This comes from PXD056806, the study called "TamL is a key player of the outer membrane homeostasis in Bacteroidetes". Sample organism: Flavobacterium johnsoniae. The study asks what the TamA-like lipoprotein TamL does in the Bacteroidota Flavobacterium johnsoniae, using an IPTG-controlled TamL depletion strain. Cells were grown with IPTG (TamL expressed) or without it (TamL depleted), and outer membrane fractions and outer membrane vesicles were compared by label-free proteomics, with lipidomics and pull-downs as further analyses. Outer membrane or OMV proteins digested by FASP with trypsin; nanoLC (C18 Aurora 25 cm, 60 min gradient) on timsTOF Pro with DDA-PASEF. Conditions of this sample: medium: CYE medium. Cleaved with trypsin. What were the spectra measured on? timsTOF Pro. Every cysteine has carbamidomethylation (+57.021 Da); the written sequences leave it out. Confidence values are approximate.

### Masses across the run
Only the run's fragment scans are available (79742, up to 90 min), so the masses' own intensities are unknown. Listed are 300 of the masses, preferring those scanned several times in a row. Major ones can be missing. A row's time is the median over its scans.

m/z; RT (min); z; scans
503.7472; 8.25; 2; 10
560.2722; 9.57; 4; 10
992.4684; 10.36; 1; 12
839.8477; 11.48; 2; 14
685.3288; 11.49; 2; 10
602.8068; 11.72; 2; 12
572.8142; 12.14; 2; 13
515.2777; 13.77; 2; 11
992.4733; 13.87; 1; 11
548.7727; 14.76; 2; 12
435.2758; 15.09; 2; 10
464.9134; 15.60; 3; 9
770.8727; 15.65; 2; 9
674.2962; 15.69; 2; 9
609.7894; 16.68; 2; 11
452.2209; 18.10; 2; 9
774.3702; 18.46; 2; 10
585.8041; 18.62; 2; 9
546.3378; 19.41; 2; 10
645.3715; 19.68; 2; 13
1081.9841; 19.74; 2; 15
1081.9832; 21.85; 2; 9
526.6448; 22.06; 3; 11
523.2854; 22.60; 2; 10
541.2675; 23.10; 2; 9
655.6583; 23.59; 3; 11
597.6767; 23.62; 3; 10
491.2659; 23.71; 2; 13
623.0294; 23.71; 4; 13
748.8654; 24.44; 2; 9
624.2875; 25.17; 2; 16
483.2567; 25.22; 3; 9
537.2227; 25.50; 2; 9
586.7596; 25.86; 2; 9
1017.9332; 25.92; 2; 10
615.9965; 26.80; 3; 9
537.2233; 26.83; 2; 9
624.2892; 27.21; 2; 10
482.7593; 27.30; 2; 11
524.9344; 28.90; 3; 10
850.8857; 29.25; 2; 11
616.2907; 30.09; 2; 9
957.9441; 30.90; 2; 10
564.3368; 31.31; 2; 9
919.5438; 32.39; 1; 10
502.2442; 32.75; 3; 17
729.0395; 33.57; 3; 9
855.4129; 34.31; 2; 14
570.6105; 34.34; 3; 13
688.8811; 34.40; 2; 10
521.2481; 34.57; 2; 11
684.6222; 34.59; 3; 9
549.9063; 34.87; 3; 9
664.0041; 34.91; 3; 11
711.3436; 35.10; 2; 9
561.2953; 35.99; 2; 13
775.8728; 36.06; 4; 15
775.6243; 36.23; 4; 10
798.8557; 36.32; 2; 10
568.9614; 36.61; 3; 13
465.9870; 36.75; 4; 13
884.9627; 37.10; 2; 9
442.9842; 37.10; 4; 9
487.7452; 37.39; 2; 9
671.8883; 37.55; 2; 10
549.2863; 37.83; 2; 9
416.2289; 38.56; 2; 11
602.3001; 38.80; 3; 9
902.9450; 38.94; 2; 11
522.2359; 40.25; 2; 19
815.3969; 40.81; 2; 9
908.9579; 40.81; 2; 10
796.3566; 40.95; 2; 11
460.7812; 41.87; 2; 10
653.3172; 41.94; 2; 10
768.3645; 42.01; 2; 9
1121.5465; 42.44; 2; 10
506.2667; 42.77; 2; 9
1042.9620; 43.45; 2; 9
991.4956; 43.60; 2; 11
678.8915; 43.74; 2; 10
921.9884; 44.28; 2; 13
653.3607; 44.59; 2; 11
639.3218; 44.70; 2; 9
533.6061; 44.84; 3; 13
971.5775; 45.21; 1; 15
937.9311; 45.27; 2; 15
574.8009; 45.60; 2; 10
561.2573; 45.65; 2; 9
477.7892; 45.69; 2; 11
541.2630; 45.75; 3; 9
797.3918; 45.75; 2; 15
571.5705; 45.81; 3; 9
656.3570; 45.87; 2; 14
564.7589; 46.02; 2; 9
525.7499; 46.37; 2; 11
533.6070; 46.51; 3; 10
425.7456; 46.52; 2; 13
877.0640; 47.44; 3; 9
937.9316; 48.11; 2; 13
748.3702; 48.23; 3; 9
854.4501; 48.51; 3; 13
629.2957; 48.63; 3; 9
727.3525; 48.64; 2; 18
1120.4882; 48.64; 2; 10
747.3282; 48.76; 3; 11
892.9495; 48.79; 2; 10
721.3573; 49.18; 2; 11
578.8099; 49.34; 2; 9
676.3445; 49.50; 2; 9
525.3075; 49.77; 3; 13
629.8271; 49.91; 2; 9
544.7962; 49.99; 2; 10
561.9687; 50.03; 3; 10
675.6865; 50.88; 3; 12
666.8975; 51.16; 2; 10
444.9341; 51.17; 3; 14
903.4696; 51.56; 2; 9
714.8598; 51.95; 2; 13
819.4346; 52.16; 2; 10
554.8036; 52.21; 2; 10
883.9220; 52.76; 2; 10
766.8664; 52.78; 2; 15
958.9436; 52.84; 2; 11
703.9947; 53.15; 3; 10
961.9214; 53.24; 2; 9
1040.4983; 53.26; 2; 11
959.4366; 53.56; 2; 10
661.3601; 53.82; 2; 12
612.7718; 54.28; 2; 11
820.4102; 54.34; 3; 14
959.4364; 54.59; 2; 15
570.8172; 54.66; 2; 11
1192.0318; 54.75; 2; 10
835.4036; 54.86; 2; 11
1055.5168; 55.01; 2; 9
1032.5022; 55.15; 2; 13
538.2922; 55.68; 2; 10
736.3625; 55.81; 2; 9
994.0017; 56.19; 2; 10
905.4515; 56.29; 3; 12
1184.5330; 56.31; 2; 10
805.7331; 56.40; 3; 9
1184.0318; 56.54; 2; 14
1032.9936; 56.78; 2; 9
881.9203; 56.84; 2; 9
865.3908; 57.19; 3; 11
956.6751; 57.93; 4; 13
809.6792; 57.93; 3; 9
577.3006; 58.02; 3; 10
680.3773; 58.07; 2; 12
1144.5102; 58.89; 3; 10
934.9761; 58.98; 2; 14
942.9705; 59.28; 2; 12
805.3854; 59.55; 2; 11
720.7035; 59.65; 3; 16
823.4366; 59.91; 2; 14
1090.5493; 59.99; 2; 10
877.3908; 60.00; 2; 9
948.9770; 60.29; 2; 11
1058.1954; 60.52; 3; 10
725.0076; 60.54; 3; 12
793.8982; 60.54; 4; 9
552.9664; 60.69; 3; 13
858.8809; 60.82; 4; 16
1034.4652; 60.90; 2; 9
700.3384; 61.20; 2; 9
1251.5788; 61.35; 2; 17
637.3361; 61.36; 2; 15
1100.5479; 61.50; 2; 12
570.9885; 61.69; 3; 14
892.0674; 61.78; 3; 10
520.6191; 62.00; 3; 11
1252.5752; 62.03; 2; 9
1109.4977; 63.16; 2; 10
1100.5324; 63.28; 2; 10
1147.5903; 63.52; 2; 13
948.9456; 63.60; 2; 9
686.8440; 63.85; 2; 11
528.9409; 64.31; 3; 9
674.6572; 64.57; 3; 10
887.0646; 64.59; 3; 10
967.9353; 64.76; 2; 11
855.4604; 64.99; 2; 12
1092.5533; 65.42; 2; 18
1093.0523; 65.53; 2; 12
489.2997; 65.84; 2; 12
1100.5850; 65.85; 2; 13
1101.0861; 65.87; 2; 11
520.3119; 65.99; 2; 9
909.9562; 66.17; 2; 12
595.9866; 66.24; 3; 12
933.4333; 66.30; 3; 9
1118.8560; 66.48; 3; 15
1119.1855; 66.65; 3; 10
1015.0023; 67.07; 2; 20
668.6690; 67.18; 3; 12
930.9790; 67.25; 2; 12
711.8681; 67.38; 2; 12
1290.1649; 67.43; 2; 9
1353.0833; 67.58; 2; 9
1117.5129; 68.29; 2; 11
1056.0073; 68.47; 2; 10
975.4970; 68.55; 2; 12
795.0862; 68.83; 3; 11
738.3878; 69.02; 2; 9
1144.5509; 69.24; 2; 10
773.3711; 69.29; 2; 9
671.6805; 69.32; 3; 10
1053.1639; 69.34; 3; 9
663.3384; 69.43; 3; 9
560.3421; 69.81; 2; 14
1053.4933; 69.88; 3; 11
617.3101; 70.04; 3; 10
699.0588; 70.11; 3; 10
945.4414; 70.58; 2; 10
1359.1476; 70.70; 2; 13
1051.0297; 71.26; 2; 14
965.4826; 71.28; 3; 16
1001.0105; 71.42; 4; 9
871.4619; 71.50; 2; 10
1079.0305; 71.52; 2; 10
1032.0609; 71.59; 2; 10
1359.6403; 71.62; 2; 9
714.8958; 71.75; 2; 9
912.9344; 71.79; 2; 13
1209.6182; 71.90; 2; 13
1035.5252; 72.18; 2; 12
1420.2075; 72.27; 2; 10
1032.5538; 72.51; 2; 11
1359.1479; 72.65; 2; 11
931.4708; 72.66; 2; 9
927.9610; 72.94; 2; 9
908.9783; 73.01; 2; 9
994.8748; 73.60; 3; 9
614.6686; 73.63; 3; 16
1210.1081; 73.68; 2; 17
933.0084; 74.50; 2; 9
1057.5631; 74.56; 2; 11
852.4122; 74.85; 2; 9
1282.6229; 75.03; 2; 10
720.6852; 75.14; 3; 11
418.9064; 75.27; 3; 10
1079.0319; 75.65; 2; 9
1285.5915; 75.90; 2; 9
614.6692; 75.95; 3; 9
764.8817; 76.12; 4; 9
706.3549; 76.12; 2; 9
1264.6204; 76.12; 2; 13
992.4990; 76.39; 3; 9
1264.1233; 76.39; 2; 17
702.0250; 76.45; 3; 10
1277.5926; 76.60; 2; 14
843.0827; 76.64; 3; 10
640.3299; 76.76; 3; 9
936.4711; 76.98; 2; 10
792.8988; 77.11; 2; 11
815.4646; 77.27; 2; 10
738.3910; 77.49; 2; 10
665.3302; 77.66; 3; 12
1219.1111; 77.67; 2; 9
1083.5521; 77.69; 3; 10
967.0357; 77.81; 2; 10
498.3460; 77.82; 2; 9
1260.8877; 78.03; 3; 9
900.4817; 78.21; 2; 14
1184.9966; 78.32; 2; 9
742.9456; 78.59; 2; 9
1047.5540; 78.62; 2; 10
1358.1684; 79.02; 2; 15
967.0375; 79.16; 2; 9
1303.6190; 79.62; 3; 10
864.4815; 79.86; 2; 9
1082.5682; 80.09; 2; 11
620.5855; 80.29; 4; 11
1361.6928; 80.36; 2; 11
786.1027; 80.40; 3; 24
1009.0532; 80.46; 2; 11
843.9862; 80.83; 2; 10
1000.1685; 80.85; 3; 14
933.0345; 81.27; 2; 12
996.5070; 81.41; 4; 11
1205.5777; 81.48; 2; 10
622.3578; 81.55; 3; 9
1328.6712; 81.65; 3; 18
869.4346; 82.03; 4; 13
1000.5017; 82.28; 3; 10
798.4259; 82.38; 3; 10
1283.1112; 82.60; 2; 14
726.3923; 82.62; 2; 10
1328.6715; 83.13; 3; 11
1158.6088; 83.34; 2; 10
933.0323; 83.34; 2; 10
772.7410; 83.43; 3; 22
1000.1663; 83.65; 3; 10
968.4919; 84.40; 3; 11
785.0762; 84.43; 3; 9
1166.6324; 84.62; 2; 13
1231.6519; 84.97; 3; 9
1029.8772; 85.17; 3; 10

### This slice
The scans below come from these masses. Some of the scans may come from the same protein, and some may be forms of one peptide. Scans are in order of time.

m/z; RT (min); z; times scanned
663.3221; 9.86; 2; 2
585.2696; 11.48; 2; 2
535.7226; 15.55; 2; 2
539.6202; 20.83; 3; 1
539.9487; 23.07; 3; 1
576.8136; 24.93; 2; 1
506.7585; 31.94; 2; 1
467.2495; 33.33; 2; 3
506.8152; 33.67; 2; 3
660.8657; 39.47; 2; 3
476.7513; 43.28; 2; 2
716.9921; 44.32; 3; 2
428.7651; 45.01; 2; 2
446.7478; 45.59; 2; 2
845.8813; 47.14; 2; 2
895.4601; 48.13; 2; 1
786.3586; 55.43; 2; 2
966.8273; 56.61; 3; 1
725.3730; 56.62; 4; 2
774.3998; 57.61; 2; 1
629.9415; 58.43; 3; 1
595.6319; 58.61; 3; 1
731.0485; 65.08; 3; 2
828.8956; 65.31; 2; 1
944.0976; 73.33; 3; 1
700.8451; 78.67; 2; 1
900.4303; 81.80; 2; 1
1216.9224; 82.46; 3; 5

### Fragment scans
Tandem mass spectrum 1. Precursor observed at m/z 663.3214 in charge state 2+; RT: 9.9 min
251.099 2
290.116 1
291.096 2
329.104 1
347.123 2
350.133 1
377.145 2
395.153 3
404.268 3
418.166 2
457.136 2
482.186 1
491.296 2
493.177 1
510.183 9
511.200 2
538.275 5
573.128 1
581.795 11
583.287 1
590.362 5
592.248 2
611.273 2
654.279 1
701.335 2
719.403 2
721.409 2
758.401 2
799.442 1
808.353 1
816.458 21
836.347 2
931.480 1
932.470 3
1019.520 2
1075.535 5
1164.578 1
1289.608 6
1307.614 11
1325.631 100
Peptide call: YSGSDPEVSTKR
Confidence: near certain
Annotation: 251.099 is b2 | 290.116 is b3-H2O | 377.145 is b4-H2O | 395.153 is b4 | 404.268 is y3 | 482.186 is a5 | 491.296 is y4 | 510.183 is b5 | 538.275 is y10 2+ | 581.795 is y11 2+ | 590.362 is y5 | 719.403 is y6 | 799.442 is y7-NH3 | 816.458 is y7 | 931.480 is y8 | 1075.535 is y10 | 1325.631 is precursor

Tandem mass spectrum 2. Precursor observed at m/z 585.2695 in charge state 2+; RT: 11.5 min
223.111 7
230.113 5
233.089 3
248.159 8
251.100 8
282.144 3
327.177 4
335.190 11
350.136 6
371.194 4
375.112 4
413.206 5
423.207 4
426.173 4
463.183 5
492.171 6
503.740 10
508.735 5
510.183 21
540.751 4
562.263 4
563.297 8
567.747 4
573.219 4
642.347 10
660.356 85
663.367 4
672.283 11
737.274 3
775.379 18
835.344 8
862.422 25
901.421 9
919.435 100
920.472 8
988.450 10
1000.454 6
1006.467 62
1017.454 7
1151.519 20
Against scan 1, this peptide measures about 156.10 Da lighter. Shared peaks include scan 1's b2 and b5. Moved by the same mass: that scan's y3 to 248.159 (y2 here), y4 to 335.190 (y3 here), y6 to 563.297 (y5 here), y7 to 660.356 (y6 here), y8 to 775.379 (y7 here).
Peptide call: YSGSDPEVSTK
Confidence: near certain
Annotation: 223.111 is a2 | 233.089 is b2-H2O | 248.159 is y2 | 251.100 is b2 | 335.190 is y3 | 492.171 is b5-H2O | 503.740 is y10 2+ | 510.183 is b5 | 563.297 is y5 | 642.347 is y6-H2O | 660.356 is y6 | 775.379 is y7 | 835.344 is b8 | 862.422 is y8 | 901.421 is y9-H2O | 919.435 is y9 | 988.450 is y10-H2O | 1006.467 is y10

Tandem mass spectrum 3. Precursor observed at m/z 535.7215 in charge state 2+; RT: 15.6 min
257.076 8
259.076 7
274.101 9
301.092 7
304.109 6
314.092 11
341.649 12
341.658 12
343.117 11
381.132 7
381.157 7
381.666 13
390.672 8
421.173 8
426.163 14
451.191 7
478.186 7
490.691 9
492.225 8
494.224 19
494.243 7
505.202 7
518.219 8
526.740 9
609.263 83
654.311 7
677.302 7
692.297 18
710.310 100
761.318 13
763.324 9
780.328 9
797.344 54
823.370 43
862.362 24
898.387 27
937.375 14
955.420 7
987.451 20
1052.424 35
Peptide call: N[Deamidated]GTSTDFDGR
Confidence: near certain
Annotation: 257.076 is b3-NH3 | 274.101 is b3 | 494.243 is y4 | 609.263 is y5 | 692.297 is y6-H2O | 710.310 is y6 | 780.328 is y7-NH3 | 797.344 is y7 | 898.387 is y8 | 955.420 is y9

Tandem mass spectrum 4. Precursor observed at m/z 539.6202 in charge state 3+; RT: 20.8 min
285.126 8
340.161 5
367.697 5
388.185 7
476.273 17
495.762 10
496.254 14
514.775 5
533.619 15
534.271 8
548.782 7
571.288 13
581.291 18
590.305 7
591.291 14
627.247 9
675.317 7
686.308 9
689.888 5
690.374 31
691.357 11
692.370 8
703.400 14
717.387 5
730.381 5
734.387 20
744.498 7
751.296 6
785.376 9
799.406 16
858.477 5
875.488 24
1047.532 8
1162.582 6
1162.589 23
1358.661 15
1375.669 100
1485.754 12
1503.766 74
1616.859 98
Peptide call: LKDVNGDGKVDLTDK
Confidence: near certain
Annotation: 476.273 is y4 | 495.762 is y9 2+ | 533.619 is precursor-H2O 3+ | 571.288 is b11 2+ | 581.291 is y11 2+ | 591.291 is y5 | 690.374 is y6 | 799.406 is b8 | 875.488 is y8 | 1047.532 is y10 | 1358.661 is y13-NH3 | 1375.669 is y13 | 1485.754 is y14-H2O | 1503.766 is y14 | 1616.859 is precursor

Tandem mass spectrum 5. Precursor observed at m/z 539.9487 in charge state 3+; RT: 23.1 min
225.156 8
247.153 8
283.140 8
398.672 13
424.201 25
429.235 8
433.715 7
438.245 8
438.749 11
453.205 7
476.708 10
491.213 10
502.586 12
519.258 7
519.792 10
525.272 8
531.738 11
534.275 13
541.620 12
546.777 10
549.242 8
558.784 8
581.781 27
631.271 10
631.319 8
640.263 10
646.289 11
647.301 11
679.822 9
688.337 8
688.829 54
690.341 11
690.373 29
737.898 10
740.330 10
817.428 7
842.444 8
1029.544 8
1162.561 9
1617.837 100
Peptide call: LKDVN[Deamidated]GDGKVDLTDK
Confidence: likely
Annotation: 225.156 is b2-NH3 | 429.235 is y8-H2O 2+ | 438.245 is y8 2+ | 534.275 is precursor-NH3 3+ | 581.781 is y11 2+ | 631.319 is y12 2+ | 679.822 is y13-H2O 2+ | 688.829 is y13 2+ | 690.373 is y6 | 1162.561 is y11 | 1617.837 is precursor

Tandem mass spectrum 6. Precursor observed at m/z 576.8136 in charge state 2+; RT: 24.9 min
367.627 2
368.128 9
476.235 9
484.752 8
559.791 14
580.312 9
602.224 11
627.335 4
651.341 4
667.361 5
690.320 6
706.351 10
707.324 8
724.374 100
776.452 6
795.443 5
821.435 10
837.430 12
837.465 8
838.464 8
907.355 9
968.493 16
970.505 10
Peptide call: AIMLGSNYKR
Confidence: near certain
Annotation: 476.235 is y8-NH3 2+ | 484.752 is y8 2+ | 580.312 is y4 | 667.361 is y5 | 706.351 is y6-H2O | 724.374 is y6 | 837.465 is y7 | 838.464 is y7 iso1 | 968.493 is y8

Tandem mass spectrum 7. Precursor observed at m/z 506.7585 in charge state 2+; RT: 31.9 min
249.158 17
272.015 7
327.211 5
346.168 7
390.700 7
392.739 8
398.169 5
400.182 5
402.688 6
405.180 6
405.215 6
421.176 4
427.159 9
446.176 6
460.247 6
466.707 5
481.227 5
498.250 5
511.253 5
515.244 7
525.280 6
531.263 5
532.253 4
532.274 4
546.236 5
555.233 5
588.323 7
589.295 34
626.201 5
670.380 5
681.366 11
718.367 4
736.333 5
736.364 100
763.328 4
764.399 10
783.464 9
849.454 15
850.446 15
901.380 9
Peptide call: AIM[Oxidation]LGSNYK
Confidence: very likely
Annotation: 498.250 is precursor-NH3 2+ | 511.253 is y4 | 589.295 is b6 | 681.366 is y6 | 764.399 is y7-CH4SO

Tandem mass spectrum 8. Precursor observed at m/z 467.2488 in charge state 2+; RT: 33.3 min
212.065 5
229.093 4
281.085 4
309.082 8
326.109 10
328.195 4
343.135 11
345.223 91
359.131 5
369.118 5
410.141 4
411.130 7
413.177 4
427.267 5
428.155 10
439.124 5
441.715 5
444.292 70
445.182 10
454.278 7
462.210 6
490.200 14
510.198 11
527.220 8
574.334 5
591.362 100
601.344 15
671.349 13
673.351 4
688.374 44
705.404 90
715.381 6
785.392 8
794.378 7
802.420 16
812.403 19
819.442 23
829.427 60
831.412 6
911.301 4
Peptide call: none found

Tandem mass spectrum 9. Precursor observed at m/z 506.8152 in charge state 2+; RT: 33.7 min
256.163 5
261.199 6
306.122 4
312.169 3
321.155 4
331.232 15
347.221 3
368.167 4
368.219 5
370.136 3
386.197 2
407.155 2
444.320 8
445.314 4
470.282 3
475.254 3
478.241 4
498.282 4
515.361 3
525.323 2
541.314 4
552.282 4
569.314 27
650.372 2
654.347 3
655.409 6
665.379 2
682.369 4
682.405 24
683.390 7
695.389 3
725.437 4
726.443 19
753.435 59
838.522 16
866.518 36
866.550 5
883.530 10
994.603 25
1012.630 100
Peptide call: RNNLALALK
Confidence: near certain
Annotation: 331.232 is y3 | 368.167 is b3-NH3 | 368.219 is b7-H2O 2+ | 444.320 is y4 | 470.282 is a4 | 498.282 is b4 | 515.361 is y5 | 552.282 is b5-NH3 | 569.314 is b5 | 665.379 is b6-NH3 | 682.405 is b6 | 753.435 is b7 | 838.522 is a8 | 866.518 is b8 | 1012.630 is precursor

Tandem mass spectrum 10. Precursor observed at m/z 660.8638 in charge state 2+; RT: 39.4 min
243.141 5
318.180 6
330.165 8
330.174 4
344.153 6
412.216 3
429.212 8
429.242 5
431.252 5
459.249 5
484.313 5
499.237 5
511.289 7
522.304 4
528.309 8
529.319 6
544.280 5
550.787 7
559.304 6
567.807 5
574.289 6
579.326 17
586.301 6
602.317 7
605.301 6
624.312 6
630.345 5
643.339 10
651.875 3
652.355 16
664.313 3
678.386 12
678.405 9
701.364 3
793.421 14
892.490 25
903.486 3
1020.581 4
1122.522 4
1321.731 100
Peptide call: VSNKVDVGFTVR
Confidence: near certain
Annotation: 330.174 is int(SNK) | 412.216 is b4-NH3 | 429.242 is b4 | 511.289 is b5-NH3 | 522.304 is y4 | 528.309 is b5 | 559.304 is y10-NH3 2+ | 567.807 is y10 2+ | 579.326 is y5 | 602.317 is y11-H2O 2+ | 643.339 is b6 | 651.875 is precursor-H2O 2+ | 652.355 is precursor-NH3 2+ | 678.386 is y6 | 793.421 is y7 | 892.490 is y8 | 1020.581 is y9

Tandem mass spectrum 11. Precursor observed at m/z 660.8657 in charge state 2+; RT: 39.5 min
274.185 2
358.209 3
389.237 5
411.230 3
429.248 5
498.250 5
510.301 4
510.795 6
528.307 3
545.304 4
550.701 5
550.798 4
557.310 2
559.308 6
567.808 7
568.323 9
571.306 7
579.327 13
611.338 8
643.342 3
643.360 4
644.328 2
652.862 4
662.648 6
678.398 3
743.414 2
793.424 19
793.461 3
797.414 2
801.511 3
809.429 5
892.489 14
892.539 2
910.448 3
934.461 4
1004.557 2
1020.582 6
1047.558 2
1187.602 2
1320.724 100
Same precursor as scan 10 and at about the same time. The peaks in common include that scan's b5, b6, y5, y6, y7, y8, y9 and y10 2+.
Peptide call: VSNKVDVGFTVR
Confidence: near certain
Annotation: 274.185 is y2 | 358.209 is y3-NH3 | 411.230 is b4-H2O | 429.248 is b4 | 510.301 is b5-H2O | 510.795 is y9 2+ | 528.307 is b5 | 559.308 is y10-NH3 2+ | 567.808 is y10 2+ | 579.327 is y5 | 611.338 is y11 2+ | 643.342 is b6 | 678.398 is y6 | 793.424 is y7 | 892.489 is y8 | 1020.582 is y9 | 1047.558 is b10 | 1320.724 is precursor

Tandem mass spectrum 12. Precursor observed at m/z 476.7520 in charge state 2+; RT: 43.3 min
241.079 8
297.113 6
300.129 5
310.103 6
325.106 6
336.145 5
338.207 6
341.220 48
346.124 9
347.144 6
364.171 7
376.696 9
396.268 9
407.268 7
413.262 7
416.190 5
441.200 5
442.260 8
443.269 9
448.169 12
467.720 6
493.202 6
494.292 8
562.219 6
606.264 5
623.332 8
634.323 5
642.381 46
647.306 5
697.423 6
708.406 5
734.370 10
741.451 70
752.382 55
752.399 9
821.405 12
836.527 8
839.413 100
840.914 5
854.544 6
Peptide call: ISEESFLK
Confidence: near certain
Annotation: 346.124 is int(SEE) | 376.696 is y6 2+ | 407.268 is y3 | 441.200 is b4-H2O | 494.292 is y4 | 623.332 is y5 | 734.370 is y6-H2O | 752.382 is y6 | 821.405 is y7-H2O | 839.413 is y7

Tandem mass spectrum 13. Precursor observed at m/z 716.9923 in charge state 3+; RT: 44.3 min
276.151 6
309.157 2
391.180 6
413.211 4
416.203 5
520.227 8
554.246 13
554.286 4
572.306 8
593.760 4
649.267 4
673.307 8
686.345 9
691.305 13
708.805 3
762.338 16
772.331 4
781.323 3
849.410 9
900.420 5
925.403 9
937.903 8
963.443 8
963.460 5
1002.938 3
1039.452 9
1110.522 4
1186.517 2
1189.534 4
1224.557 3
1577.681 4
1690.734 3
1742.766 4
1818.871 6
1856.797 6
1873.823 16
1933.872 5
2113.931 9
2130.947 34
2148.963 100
Peptide call: GGTDKLNYNFNYAHYDEK
Confidence: near certain
Annotation: 276.151 is y2 | 391.180 is y3 | 416.203 is b8-H2O 2+ | 520.227 is y8 2+ | 554.246 is y4 | 554.286 is b6-H2O | 572.306 is b6 | 593.760 is y9 2+ | 686.345 is b7 | 691.305 is y5 | 762.338 is y6 | 849.410 is b8 | 925.403 is y7 | 963.460 is b9 | 1039.452 is y8 | 1110.522 is b10 | 1186.517 is y9 | 1224.557 is b11 | 1577.681 is y12 | 1690.734 is y13 | 1818.871 is y14 | 1856.797 is b16-NH3 | 1873.823 is b16 | 1933.872 is y15 | 2148.963 is precursor

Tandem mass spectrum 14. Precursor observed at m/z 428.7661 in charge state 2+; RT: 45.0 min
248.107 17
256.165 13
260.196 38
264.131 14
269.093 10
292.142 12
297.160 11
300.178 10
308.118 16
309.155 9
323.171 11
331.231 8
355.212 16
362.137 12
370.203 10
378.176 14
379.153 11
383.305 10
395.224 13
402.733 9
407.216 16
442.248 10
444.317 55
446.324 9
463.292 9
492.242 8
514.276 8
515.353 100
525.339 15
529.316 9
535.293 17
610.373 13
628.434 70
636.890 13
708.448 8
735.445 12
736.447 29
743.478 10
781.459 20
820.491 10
Relative to scan 9, the neutral mass is about 156.10 Da lighter. Shared peaks include scan 9's y3, y4 and y5.
Peptide call: NNLALALK
Confidence: near certain
Annotation: 256.165 is int(ALA) | 260.196 is y2 | 331.231 is y3 | 444.317 is y4 | 515.353 is y5 | 628.434 is y6

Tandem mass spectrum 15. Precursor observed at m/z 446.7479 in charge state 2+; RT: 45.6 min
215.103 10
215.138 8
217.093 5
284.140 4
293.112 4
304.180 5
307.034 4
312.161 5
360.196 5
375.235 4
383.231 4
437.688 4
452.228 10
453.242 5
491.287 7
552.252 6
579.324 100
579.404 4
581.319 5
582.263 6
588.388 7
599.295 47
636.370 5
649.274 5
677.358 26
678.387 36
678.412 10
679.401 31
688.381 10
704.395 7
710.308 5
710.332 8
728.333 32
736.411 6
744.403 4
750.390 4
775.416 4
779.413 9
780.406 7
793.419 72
Relative to scan 10, the neutral mass is about 428.23 Da lighter. Shared peaks include scan 10's y5, y6 and y7. Moved by the same mass: that scan's b6 to 215.103 (b2 here).
Peptide call: VDVGFTVR
Confidence: near certain
Annotation: 215.103 is b2 | 375.235 is y3 | 579.324 is y5 | 678.387 is y6 | 775.416 is y7-H2O | 793.419 is y7

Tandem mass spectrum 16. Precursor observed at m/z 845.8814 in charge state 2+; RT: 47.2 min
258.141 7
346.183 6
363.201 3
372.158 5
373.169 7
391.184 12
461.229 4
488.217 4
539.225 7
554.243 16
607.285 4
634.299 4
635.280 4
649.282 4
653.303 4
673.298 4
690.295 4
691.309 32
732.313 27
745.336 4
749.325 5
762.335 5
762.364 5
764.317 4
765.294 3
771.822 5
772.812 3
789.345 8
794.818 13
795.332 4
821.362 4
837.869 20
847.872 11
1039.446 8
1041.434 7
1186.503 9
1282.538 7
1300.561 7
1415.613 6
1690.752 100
Compared with scan 13, the neutral mass is about 458.21 Da lighter. Recurring here: that scan's y3, y4, y5, y6, y8 and y9. Moved by the same mass: scan 13's b16 to 1415.613 (b11 here).
Peptide call: LNYNFNYAHYDEK
Confidence: near certain
Annotation: 258.141 is y2-H2O | 363.201 is a3 | 373.169 is y3-H2O | 391.184 is y3 | 488.217 is b4-NH3 | 539.225 is int(NYNF) | 554.243 is y4 | 634.299 is b5-H2O | 635.280 is b5-NH3 | 673.298 is y5-H2O | 691.309 is y5 | 732.313 is y11 2+ | 749.325 is b6-NH3 | 762.335 is y6 | 764.317 is b12-NH3 2+ | 772.812 is b12 2+ | 789.345 is y12 2+ | 1039.446 is y8 | 1186.503 is y9 | 1282.538 is b10-H2O | 1300.561 is b10 | 1415.613 is b11 | 1690.752 is precursor

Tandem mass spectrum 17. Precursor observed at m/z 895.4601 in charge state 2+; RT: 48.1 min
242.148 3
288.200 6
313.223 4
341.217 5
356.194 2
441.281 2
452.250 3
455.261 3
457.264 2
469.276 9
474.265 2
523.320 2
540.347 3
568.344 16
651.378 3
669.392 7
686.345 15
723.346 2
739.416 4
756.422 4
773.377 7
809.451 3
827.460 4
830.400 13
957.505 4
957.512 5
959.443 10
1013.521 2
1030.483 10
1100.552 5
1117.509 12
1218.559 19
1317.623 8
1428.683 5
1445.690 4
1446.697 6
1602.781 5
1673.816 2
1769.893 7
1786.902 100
Peptide call: IAGVQVTSTEGSPDADIK isolated at M+2
Confidence: very likely
Annotation: 242.148 is b3 | 313.223 is a4 | 341.217 is b4 | 441.281 is a5 | 452.250 is b5-NH3 | 469.276 is b5 | 540.347 is a6 | 568.344 is b6 | 651.378 is b7-H2O | 669.392 is b7 | 756.422 is b8

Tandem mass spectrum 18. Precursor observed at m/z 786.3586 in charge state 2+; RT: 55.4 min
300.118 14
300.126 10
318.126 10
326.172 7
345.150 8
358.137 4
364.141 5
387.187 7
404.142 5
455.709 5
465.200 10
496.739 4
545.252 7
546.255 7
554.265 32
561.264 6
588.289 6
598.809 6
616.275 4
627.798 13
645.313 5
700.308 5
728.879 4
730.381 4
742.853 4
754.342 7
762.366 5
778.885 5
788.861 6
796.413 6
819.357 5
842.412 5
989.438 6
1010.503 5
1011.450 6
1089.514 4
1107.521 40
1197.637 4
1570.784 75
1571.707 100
Peptide call: no reliable match

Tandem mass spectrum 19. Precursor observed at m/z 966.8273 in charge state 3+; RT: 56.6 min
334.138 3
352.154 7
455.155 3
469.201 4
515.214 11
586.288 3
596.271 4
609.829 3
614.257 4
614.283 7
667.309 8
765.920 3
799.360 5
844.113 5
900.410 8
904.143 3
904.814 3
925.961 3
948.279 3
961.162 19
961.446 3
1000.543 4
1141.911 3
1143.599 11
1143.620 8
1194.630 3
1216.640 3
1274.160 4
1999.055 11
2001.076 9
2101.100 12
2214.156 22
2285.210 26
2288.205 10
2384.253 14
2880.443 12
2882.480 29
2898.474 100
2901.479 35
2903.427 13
Peptide call: STYYVANTPASTLQGKPAMVITDGKER
Confidence: very likely
Annotation: 334.138 is b3-H2O | 352.154 is b3 | 515.214 is b4 | 586.288 is y5-H2O | 596.271 is b5-H2O | 614.283 is b5 | 667.309 is b6-H2O | 799.360 is b7 | 900.410 is b8 | 925.961 is b18 2+ | 961.162 is precursor-NH3 3+ | 1216.640 is y11 | 1274.160 is y24 2+ | 1999.055 is y19 | 2214.156 is y21 | 2285.210 is y22 | 2384.253 is y23 | 2898.474 is precursor

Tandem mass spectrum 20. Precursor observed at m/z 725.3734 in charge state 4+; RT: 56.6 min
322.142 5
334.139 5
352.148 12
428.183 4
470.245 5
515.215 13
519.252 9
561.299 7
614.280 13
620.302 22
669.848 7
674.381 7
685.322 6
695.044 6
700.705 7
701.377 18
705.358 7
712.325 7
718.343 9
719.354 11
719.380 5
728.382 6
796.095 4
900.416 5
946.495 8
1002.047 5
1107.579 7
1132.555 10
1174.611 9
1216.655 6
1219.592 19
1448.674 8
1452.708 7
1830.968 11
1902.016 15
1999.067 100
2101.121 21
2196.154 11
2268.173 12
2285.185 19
Same neutral mass as scan 19, at another charge and at about the same time. Shared peaks include that scan's b3, b4, b5, b8, y11, y19 and y22.
Peptide call: STYYVANTPASTLQGKPAMVITDGKER
Confidence: very likely
Annotation: 334.139 is b3-H2O | 352.148 is b3 | 428.183 is int(TYY) | 515.215 is b4 | 614.280 is b5 | 685.322 is b6 | 700.705 is y20 3+ | 701.377 is y13 2+ | 705.358 is y6 | 900.416 is b8 | 1107.579 is y21 2+ | 1216.655 is y11 | 1830.968 is y17 | 1902.016 is y18 | 1999.067 is y19 | 2196.154 is y21-H2O | 2268.173 is y22-NH3 | 2285.185 is y22

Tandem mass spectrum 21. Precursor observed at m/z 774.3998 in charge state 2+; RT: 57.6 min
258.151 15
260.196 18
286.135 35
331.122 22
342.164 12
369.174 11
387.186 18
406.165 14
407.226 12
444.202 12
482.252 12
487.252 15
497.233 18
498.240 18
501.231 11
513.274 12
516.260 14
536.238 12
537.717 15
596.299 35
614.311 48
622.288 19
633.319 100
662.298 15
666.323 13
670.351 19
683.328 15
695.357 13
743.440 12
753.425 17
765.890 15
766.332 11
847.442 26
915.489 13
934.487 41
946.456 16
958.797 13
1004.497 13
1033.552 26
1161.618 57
Peptide call: GDLTGAVSTISGNDLK
Confidence: near certain
Annotation: 260.196 is y2 | 286.135 is b3 | 369.174 is b4-H2O | 387.186 is b4 | 444.202 is b5 | 497.233 is b6-H2O | 596.299 is b7-H2O | 614.311 is b7 | 633.319 is y6 | 683.328 is b8-H2O | 765.890 is precursor-NH3 2+ | 847.442 is y8 | 915.489 is b10 | 934.487 is y9 | 1033.552 is y10 | 1161.618 is y12

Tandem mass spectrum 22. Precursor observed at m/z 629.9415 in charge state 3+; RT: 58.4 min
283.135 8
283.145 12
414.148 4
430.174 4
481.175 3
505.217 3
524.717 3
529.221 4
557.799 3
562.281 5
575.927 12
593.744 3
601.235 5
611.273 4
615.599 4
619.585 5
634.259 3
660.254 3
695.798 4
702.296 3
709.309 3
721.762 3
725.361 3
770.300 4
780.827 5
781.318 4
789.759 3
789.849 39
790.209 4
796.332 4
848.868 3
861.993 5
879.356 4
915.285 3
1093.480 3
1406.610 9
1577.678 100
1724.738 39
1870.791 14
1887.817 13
Peptide call: YFGNWQDHDMYNGLK
Confidence: very likely
Annotation: 283.145 is a2 | 505.217 is int(FGNW) | 524.717 is b8 2+ | 725.361 is y6 | 780.827 is y13-NH3 2+ | 796.332 is b6 | 1406.610 is y11 | 1577.678 is y13 | 1724.738 is y14

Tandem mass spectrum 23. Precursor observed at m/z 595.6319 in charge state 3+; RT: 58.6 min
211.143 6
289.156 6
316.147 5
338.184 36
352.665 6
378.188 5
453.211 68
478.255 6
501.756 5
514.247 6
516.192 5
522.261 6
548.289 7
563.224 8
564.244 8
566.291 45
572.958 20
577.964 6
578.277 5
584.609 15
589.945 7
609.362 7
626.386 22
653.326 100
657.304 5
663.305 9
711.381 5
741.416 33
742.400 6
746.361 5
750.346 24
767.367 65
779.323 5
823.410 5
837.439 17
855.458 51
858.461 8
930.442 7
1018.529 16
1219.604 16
Peptide call: KVDLGLDNYNSLDYR
Confidence: near certain
Annotation: 211.143 is b2-NH3 | 338.184 is y2 | 453.211 is y3 | 548.289 is y4-H2O | 566.291 is y4 | 589.945 is precursor-NH3 3+ | 609.362 is b6-NH3 | 626.386 is b6 | 653.326 is y5 | 741.416 is b7 | 750.346 is y6-NH3 | 767.367 is y6 | 837.439 is b8-H2O | 855.458 is b8 | 930.442 is y7 | 1018.529 is b9 | 1219.604 is b11

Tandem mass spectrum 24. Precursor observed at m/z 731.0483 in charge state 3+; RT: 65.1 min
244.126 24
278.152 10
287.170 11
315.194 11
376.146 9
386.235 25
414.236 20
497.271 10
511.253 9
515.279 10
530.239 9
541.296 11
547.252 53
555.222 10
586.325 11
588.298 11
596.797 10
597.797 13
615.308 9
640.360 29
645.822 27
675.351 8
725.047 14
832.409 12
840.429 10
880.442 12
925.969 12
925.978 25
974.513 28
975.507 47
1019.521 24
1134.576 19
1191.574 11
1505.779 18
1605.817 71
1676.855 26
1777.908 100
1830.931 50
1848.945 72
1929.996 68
Peptide call: SGVVATATTLVGDGSSLKPGDMK
Confidence: near certain
Annotation: 244.126 is b3 | 278.152 is y2 | 414.236 is b5 | 497.271 is b6-H2O | 515.279 is b6 | 547.252 is y5 | 586.325 is b7 | 645.822 is y13 2+ | 675.351 is y6 | 725.047 is precursor-H2O 3+ | 880.442 is y18-H2O 2+ | 974.513 is y20 2+ | 1019.521 is y10 | 1191.574 is y12 | 1605.817 is y16 | 1676.855 is y17 | 1777.908 is y18 | 1830.931 is y19-H2O | 1848.945 is y19 | 1929.996 is y20-H2O

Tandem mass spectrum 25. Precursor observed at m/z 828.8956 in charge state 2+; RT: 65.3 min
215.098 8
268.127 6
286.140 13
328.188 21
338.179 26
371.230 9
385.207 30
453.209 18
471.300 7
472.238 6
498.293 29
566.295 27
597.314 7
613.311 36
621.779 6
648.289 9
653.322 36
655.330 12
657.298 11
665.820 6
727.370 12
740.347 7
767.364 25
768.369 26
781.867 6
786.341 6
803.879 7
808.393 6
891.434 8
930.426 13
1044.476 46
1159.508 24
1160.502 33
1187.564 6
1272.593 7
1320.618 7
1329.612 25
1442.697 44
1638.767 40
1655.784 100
Relative to scan 23, this peptide measures about 128.10 Da lighter. Recurring here: that scan's y2, y3, y4, y5, y6 and y7. Shifted by that mass: scan 23's b6 to 498.293 (b5 here), b7 to 613.311 (b6 here), b8 to 727.370 (b7 here).
Peptide call: VDLGLDNYNSLDYR
Confidence: near certain
Annotation: 215.098 is b2 | 286.140 is int(DLG) | 328.188 is b3 | 338.179 is y2 | 385.207 is b4 | 453.209 is y3 | 498.293 is b5 | 566.295 is y4 | 613.311 is b6 | 653.322 is y5 | 727.370 is b7 | 767.364 is y6 | 930.426 is y7 | 1044.476 is y8 | 1159.508 is y9 | 1160.502 is y9 iso1 | 1187.564 is b11-NH3 | 1272.593 is y10 | 1329.612 is y11 | 1442.697 is y12

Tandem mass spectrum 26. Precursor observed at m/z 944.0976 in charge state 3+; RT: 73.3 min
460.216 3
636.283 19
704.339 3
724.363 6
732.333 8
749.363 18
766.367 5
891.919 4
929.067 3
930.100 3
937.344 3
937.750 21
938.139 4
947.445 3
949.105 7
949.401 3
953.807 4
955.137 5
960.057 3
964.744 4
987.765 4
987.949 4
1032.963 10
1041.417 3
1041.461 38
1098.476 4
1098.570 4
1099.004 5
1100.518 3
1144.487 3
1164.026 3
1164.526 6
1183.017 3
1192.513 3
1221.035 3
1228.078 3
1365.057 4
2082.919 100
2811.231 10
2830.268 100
Peptide call: LYNNMIPDCPGGGTVSWTNPWGEHK
Confidence: toss-up
Annotation: 636.283 is b5 | 732.333 is b6-NH3 | 749.363 is b6 | 1032.963 is y19-NH3 2+ | 1041.461 is y19 2+ | 2830.268 is precursor

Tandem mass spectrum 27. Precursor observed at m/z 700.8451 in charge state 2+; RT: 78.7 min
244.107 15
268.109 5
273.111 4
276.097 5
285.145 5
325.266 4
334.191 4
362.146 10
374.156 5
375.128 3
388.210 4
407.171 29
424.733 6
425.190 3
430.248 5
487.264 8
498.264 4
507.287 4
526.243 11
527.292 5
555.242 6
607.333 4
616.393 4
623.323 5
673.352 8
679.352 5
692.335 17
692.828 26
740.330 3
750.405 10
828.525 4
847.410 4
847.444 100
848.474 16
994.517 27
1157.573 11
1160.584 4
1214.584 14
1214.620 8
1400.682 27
Peptide call: WGYFPAFAAGWK
Confidence: near certain
Annotation: 244.107 is b2 | 407.171 is b3 | 679.352 is y6 | 692.335 is precursor-NH3 2+ | 847.444 is y8 | 994.517 is y9 | 1157.573 is y10 | 1214.584 is y11 | 1400.682 is precursor

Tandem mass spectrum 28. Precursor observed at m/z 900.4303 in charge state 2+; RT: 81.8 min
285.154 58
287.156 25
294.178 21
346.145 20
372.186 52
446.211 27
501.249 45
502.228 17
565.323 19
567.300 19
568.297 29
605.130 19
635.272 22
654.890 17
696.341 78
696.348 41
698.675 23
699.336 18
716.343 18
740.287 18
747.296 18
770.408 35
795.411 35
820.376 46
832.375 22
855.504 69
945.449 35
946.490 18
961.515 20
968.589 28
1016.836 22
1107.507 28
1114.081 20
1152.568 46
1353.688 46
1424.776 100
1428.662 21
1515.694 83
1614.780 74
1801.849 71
Peptide call: NAVSFEDELVESWFK
Confidence: near certain
Annotation: 285.154 is b3 | 294.178 is y2 | 372.186 is b4 | 501.249 is b5-H2O | 502.228 is b5-NH3 | 567.300 is y4 | 696.341 is y5 | 795.411 is y6 | 1152.568 is y9 | 1428.662 is y11 | 1515.694 is y12 | 1614.780 is y13
Probably mixed in: FLDPTEEIPGLIAAGTR, 2+, precursor 900.48. Ions: 832.375 is b7 | 855.504 is y9 | 968.589 is y10 | 1424.776 is y14

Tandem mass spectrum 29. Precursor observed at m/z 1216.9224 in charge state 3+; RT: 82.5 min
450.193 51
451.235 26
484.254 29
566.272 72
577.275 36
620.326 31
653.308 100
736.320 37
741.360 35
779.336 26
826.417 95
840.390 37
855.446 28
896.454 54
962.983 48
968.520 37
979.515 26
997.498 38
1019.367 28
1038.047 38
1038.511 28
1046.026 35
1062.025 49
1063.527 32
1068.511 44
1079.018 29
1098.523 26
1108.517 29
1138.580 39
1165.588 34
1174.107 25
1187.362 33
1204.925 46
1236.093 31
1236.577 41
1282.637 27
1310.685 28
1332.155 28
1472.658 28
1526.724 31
Peptide call: WTNLDPVSGQLVTDPDALAALNANTTMWSPYMR
Confidence: toss-up
Annotation: 566.272 is y4 | 653.308 is y5 | 736.320 is y12 2+ | 826.417 is b7 | 1062.025 is y19 2+ | 1098.523 is b10 | 1310.685 is b12 | 1526.724 is b14

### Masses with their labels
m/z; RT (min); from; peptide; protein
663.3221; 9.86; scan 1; YSGSDPEVSTKR; TonB-linked outer membrane protein, SusC/RagA family (A0A1M5KPX7)
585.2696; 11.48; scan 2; YSGSDPEVSTK; TonB-linked outer membrane protein, SusC/RagA family (A0A1M5KPX7)
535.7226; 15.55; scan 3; N[Deamidated]GTSTDFDGR; TonB-linked outer membrane protein, SusC/RagA family (A0A1M5KPX7)
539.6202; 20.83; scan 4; LKDVNGDGKVDLTDK; TonB-linked outer membrane protein, SusC/RagA family (A0A1M5KPX7)
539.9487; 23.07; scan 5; LKDVN[Deamidated]GDGKVDLTDK (uncertain); TonB-linked outer membrane protein, SusC/RagA family (A0A1M5KPX7), if the peptide is right
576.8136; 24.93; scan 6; AIMLGSNYKR; TonB-linked outer membrane protein, SusC/RagA family (A0A1M5KPX7)
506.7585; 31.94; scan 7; AIM[Oxidation]LGSNYK; TonB-linked outer membrane protein, SusC/RagA family (A0A1M5KPX7)
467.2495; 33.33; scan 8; unlabelled; -
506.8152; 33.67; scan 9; RNNLALALK; TonB-linked outer membrane protein, SusC/RagA family (A0A1M5KPX7)
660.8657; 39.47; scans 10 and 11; VSNKVDVGFTVR; TonB-linked outer membrane protein, SusC/RagA family (A0A1M5KPX7)
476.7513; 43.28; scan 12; ISEESFLK; TonB-linked outer membrane protein, SusC/RagA family (A0A1M5KPX7)
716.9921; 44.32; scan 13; GGTDKLNYNFNYAHYDEK; TonB-linked outer membrane protein, SusC/RagA family (A0A1M5KPX7)
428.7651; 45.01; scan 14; NNLALALK; TonB-linked outer membrane protein, SusC/RagA family (A0A1M5KPX7)
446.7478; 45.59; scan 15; VDVGFTVR; TonB-linked outer membrane protein, SusC/RagA family (A0A1M5KPX7)
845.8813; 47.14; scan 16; LNYNFNYAHYDEK; TonB-linked outer membrane protein, SusC/RagA family (A0A1M5KPX7)
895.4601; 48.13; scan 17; IAGVQVTSTEGSPDADIK isolated at M+2; a variant or close relative of TonB-linked outer membrane protein, SusC/RagA family (A0A1M5KPX7)
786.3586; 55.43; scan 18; unlabelled; -
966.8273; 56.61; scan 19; STYYVANTPASTLQGKPAMVITDGKER; TonB-linked outer membrane protein, SusC/RagA family (A0A1M5KPX7)
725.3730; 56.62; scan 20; STYYVANTPASTLQGKPAMVITDGKER; TonB-linked outer membrane protein, SusC/RagA family (A0A1M5KPX7)
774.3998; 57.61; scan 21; GDLTGAVSTISGNDLK; TonB-linked outer membrane protein, SusC/RagA family (A0A1M5KPX7)
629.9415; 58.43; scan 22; YFGNWQDHDMYNGLK; TonB-linked outer membrane protein, SusC/RagA family (A0A1M5KPX7)
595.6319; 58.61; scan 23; KVDLGLDNYNSLDYR; TonB-linked outer membrane protein, SusC/RagA family (A0A1M5KPX7)
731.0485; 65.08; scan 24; SGVVATATTLVGDGSSLKPGDMK; TonB-linked outer membrane protein, SusC/RagA family (A0A1M5KPX7)
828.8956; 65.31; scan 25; VDLGLDNYNSLDYR; TonB-linked outer membrane protein, SusC/RagA family (A0A1M5KPX7)
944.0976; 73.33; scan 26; LYNNMIPDCPGGGTVSWTNPWGEHK (uncertain); Aminotransferase, class V (A5FG50), if the peptide is right
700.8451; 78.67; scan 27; WGYFPAFAAGWK; TonB-linked outer membrane protein, SusC/RagA family (A0A1M5KPX7)
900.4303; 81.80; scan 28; NAVSFEDELVESWFK; Aminotransferase, class V (A5FG50)
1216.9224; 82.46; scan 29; WTNLDPVSGQLVTDPDALAALNANTTMWSPYMR (uncertain); TonB-linked outer membrane protein, SusC/RagA family (A0A1M5KPX7), if the peptide is right

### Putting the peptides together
- Scans 1, 2, 3, 4, 6, 7, 9, 10, 11, 12, 13, 14, 15, 16, 17, 19, 20, 21, 22, 23, 24, 25 and 27: 21 peptides of TonB-linked outer membrane protein, SusC/RagA family (SAMN05444388_103166, A0A1M5KPX7) or of its close relatives. Scans 5 and 29 may belong here too.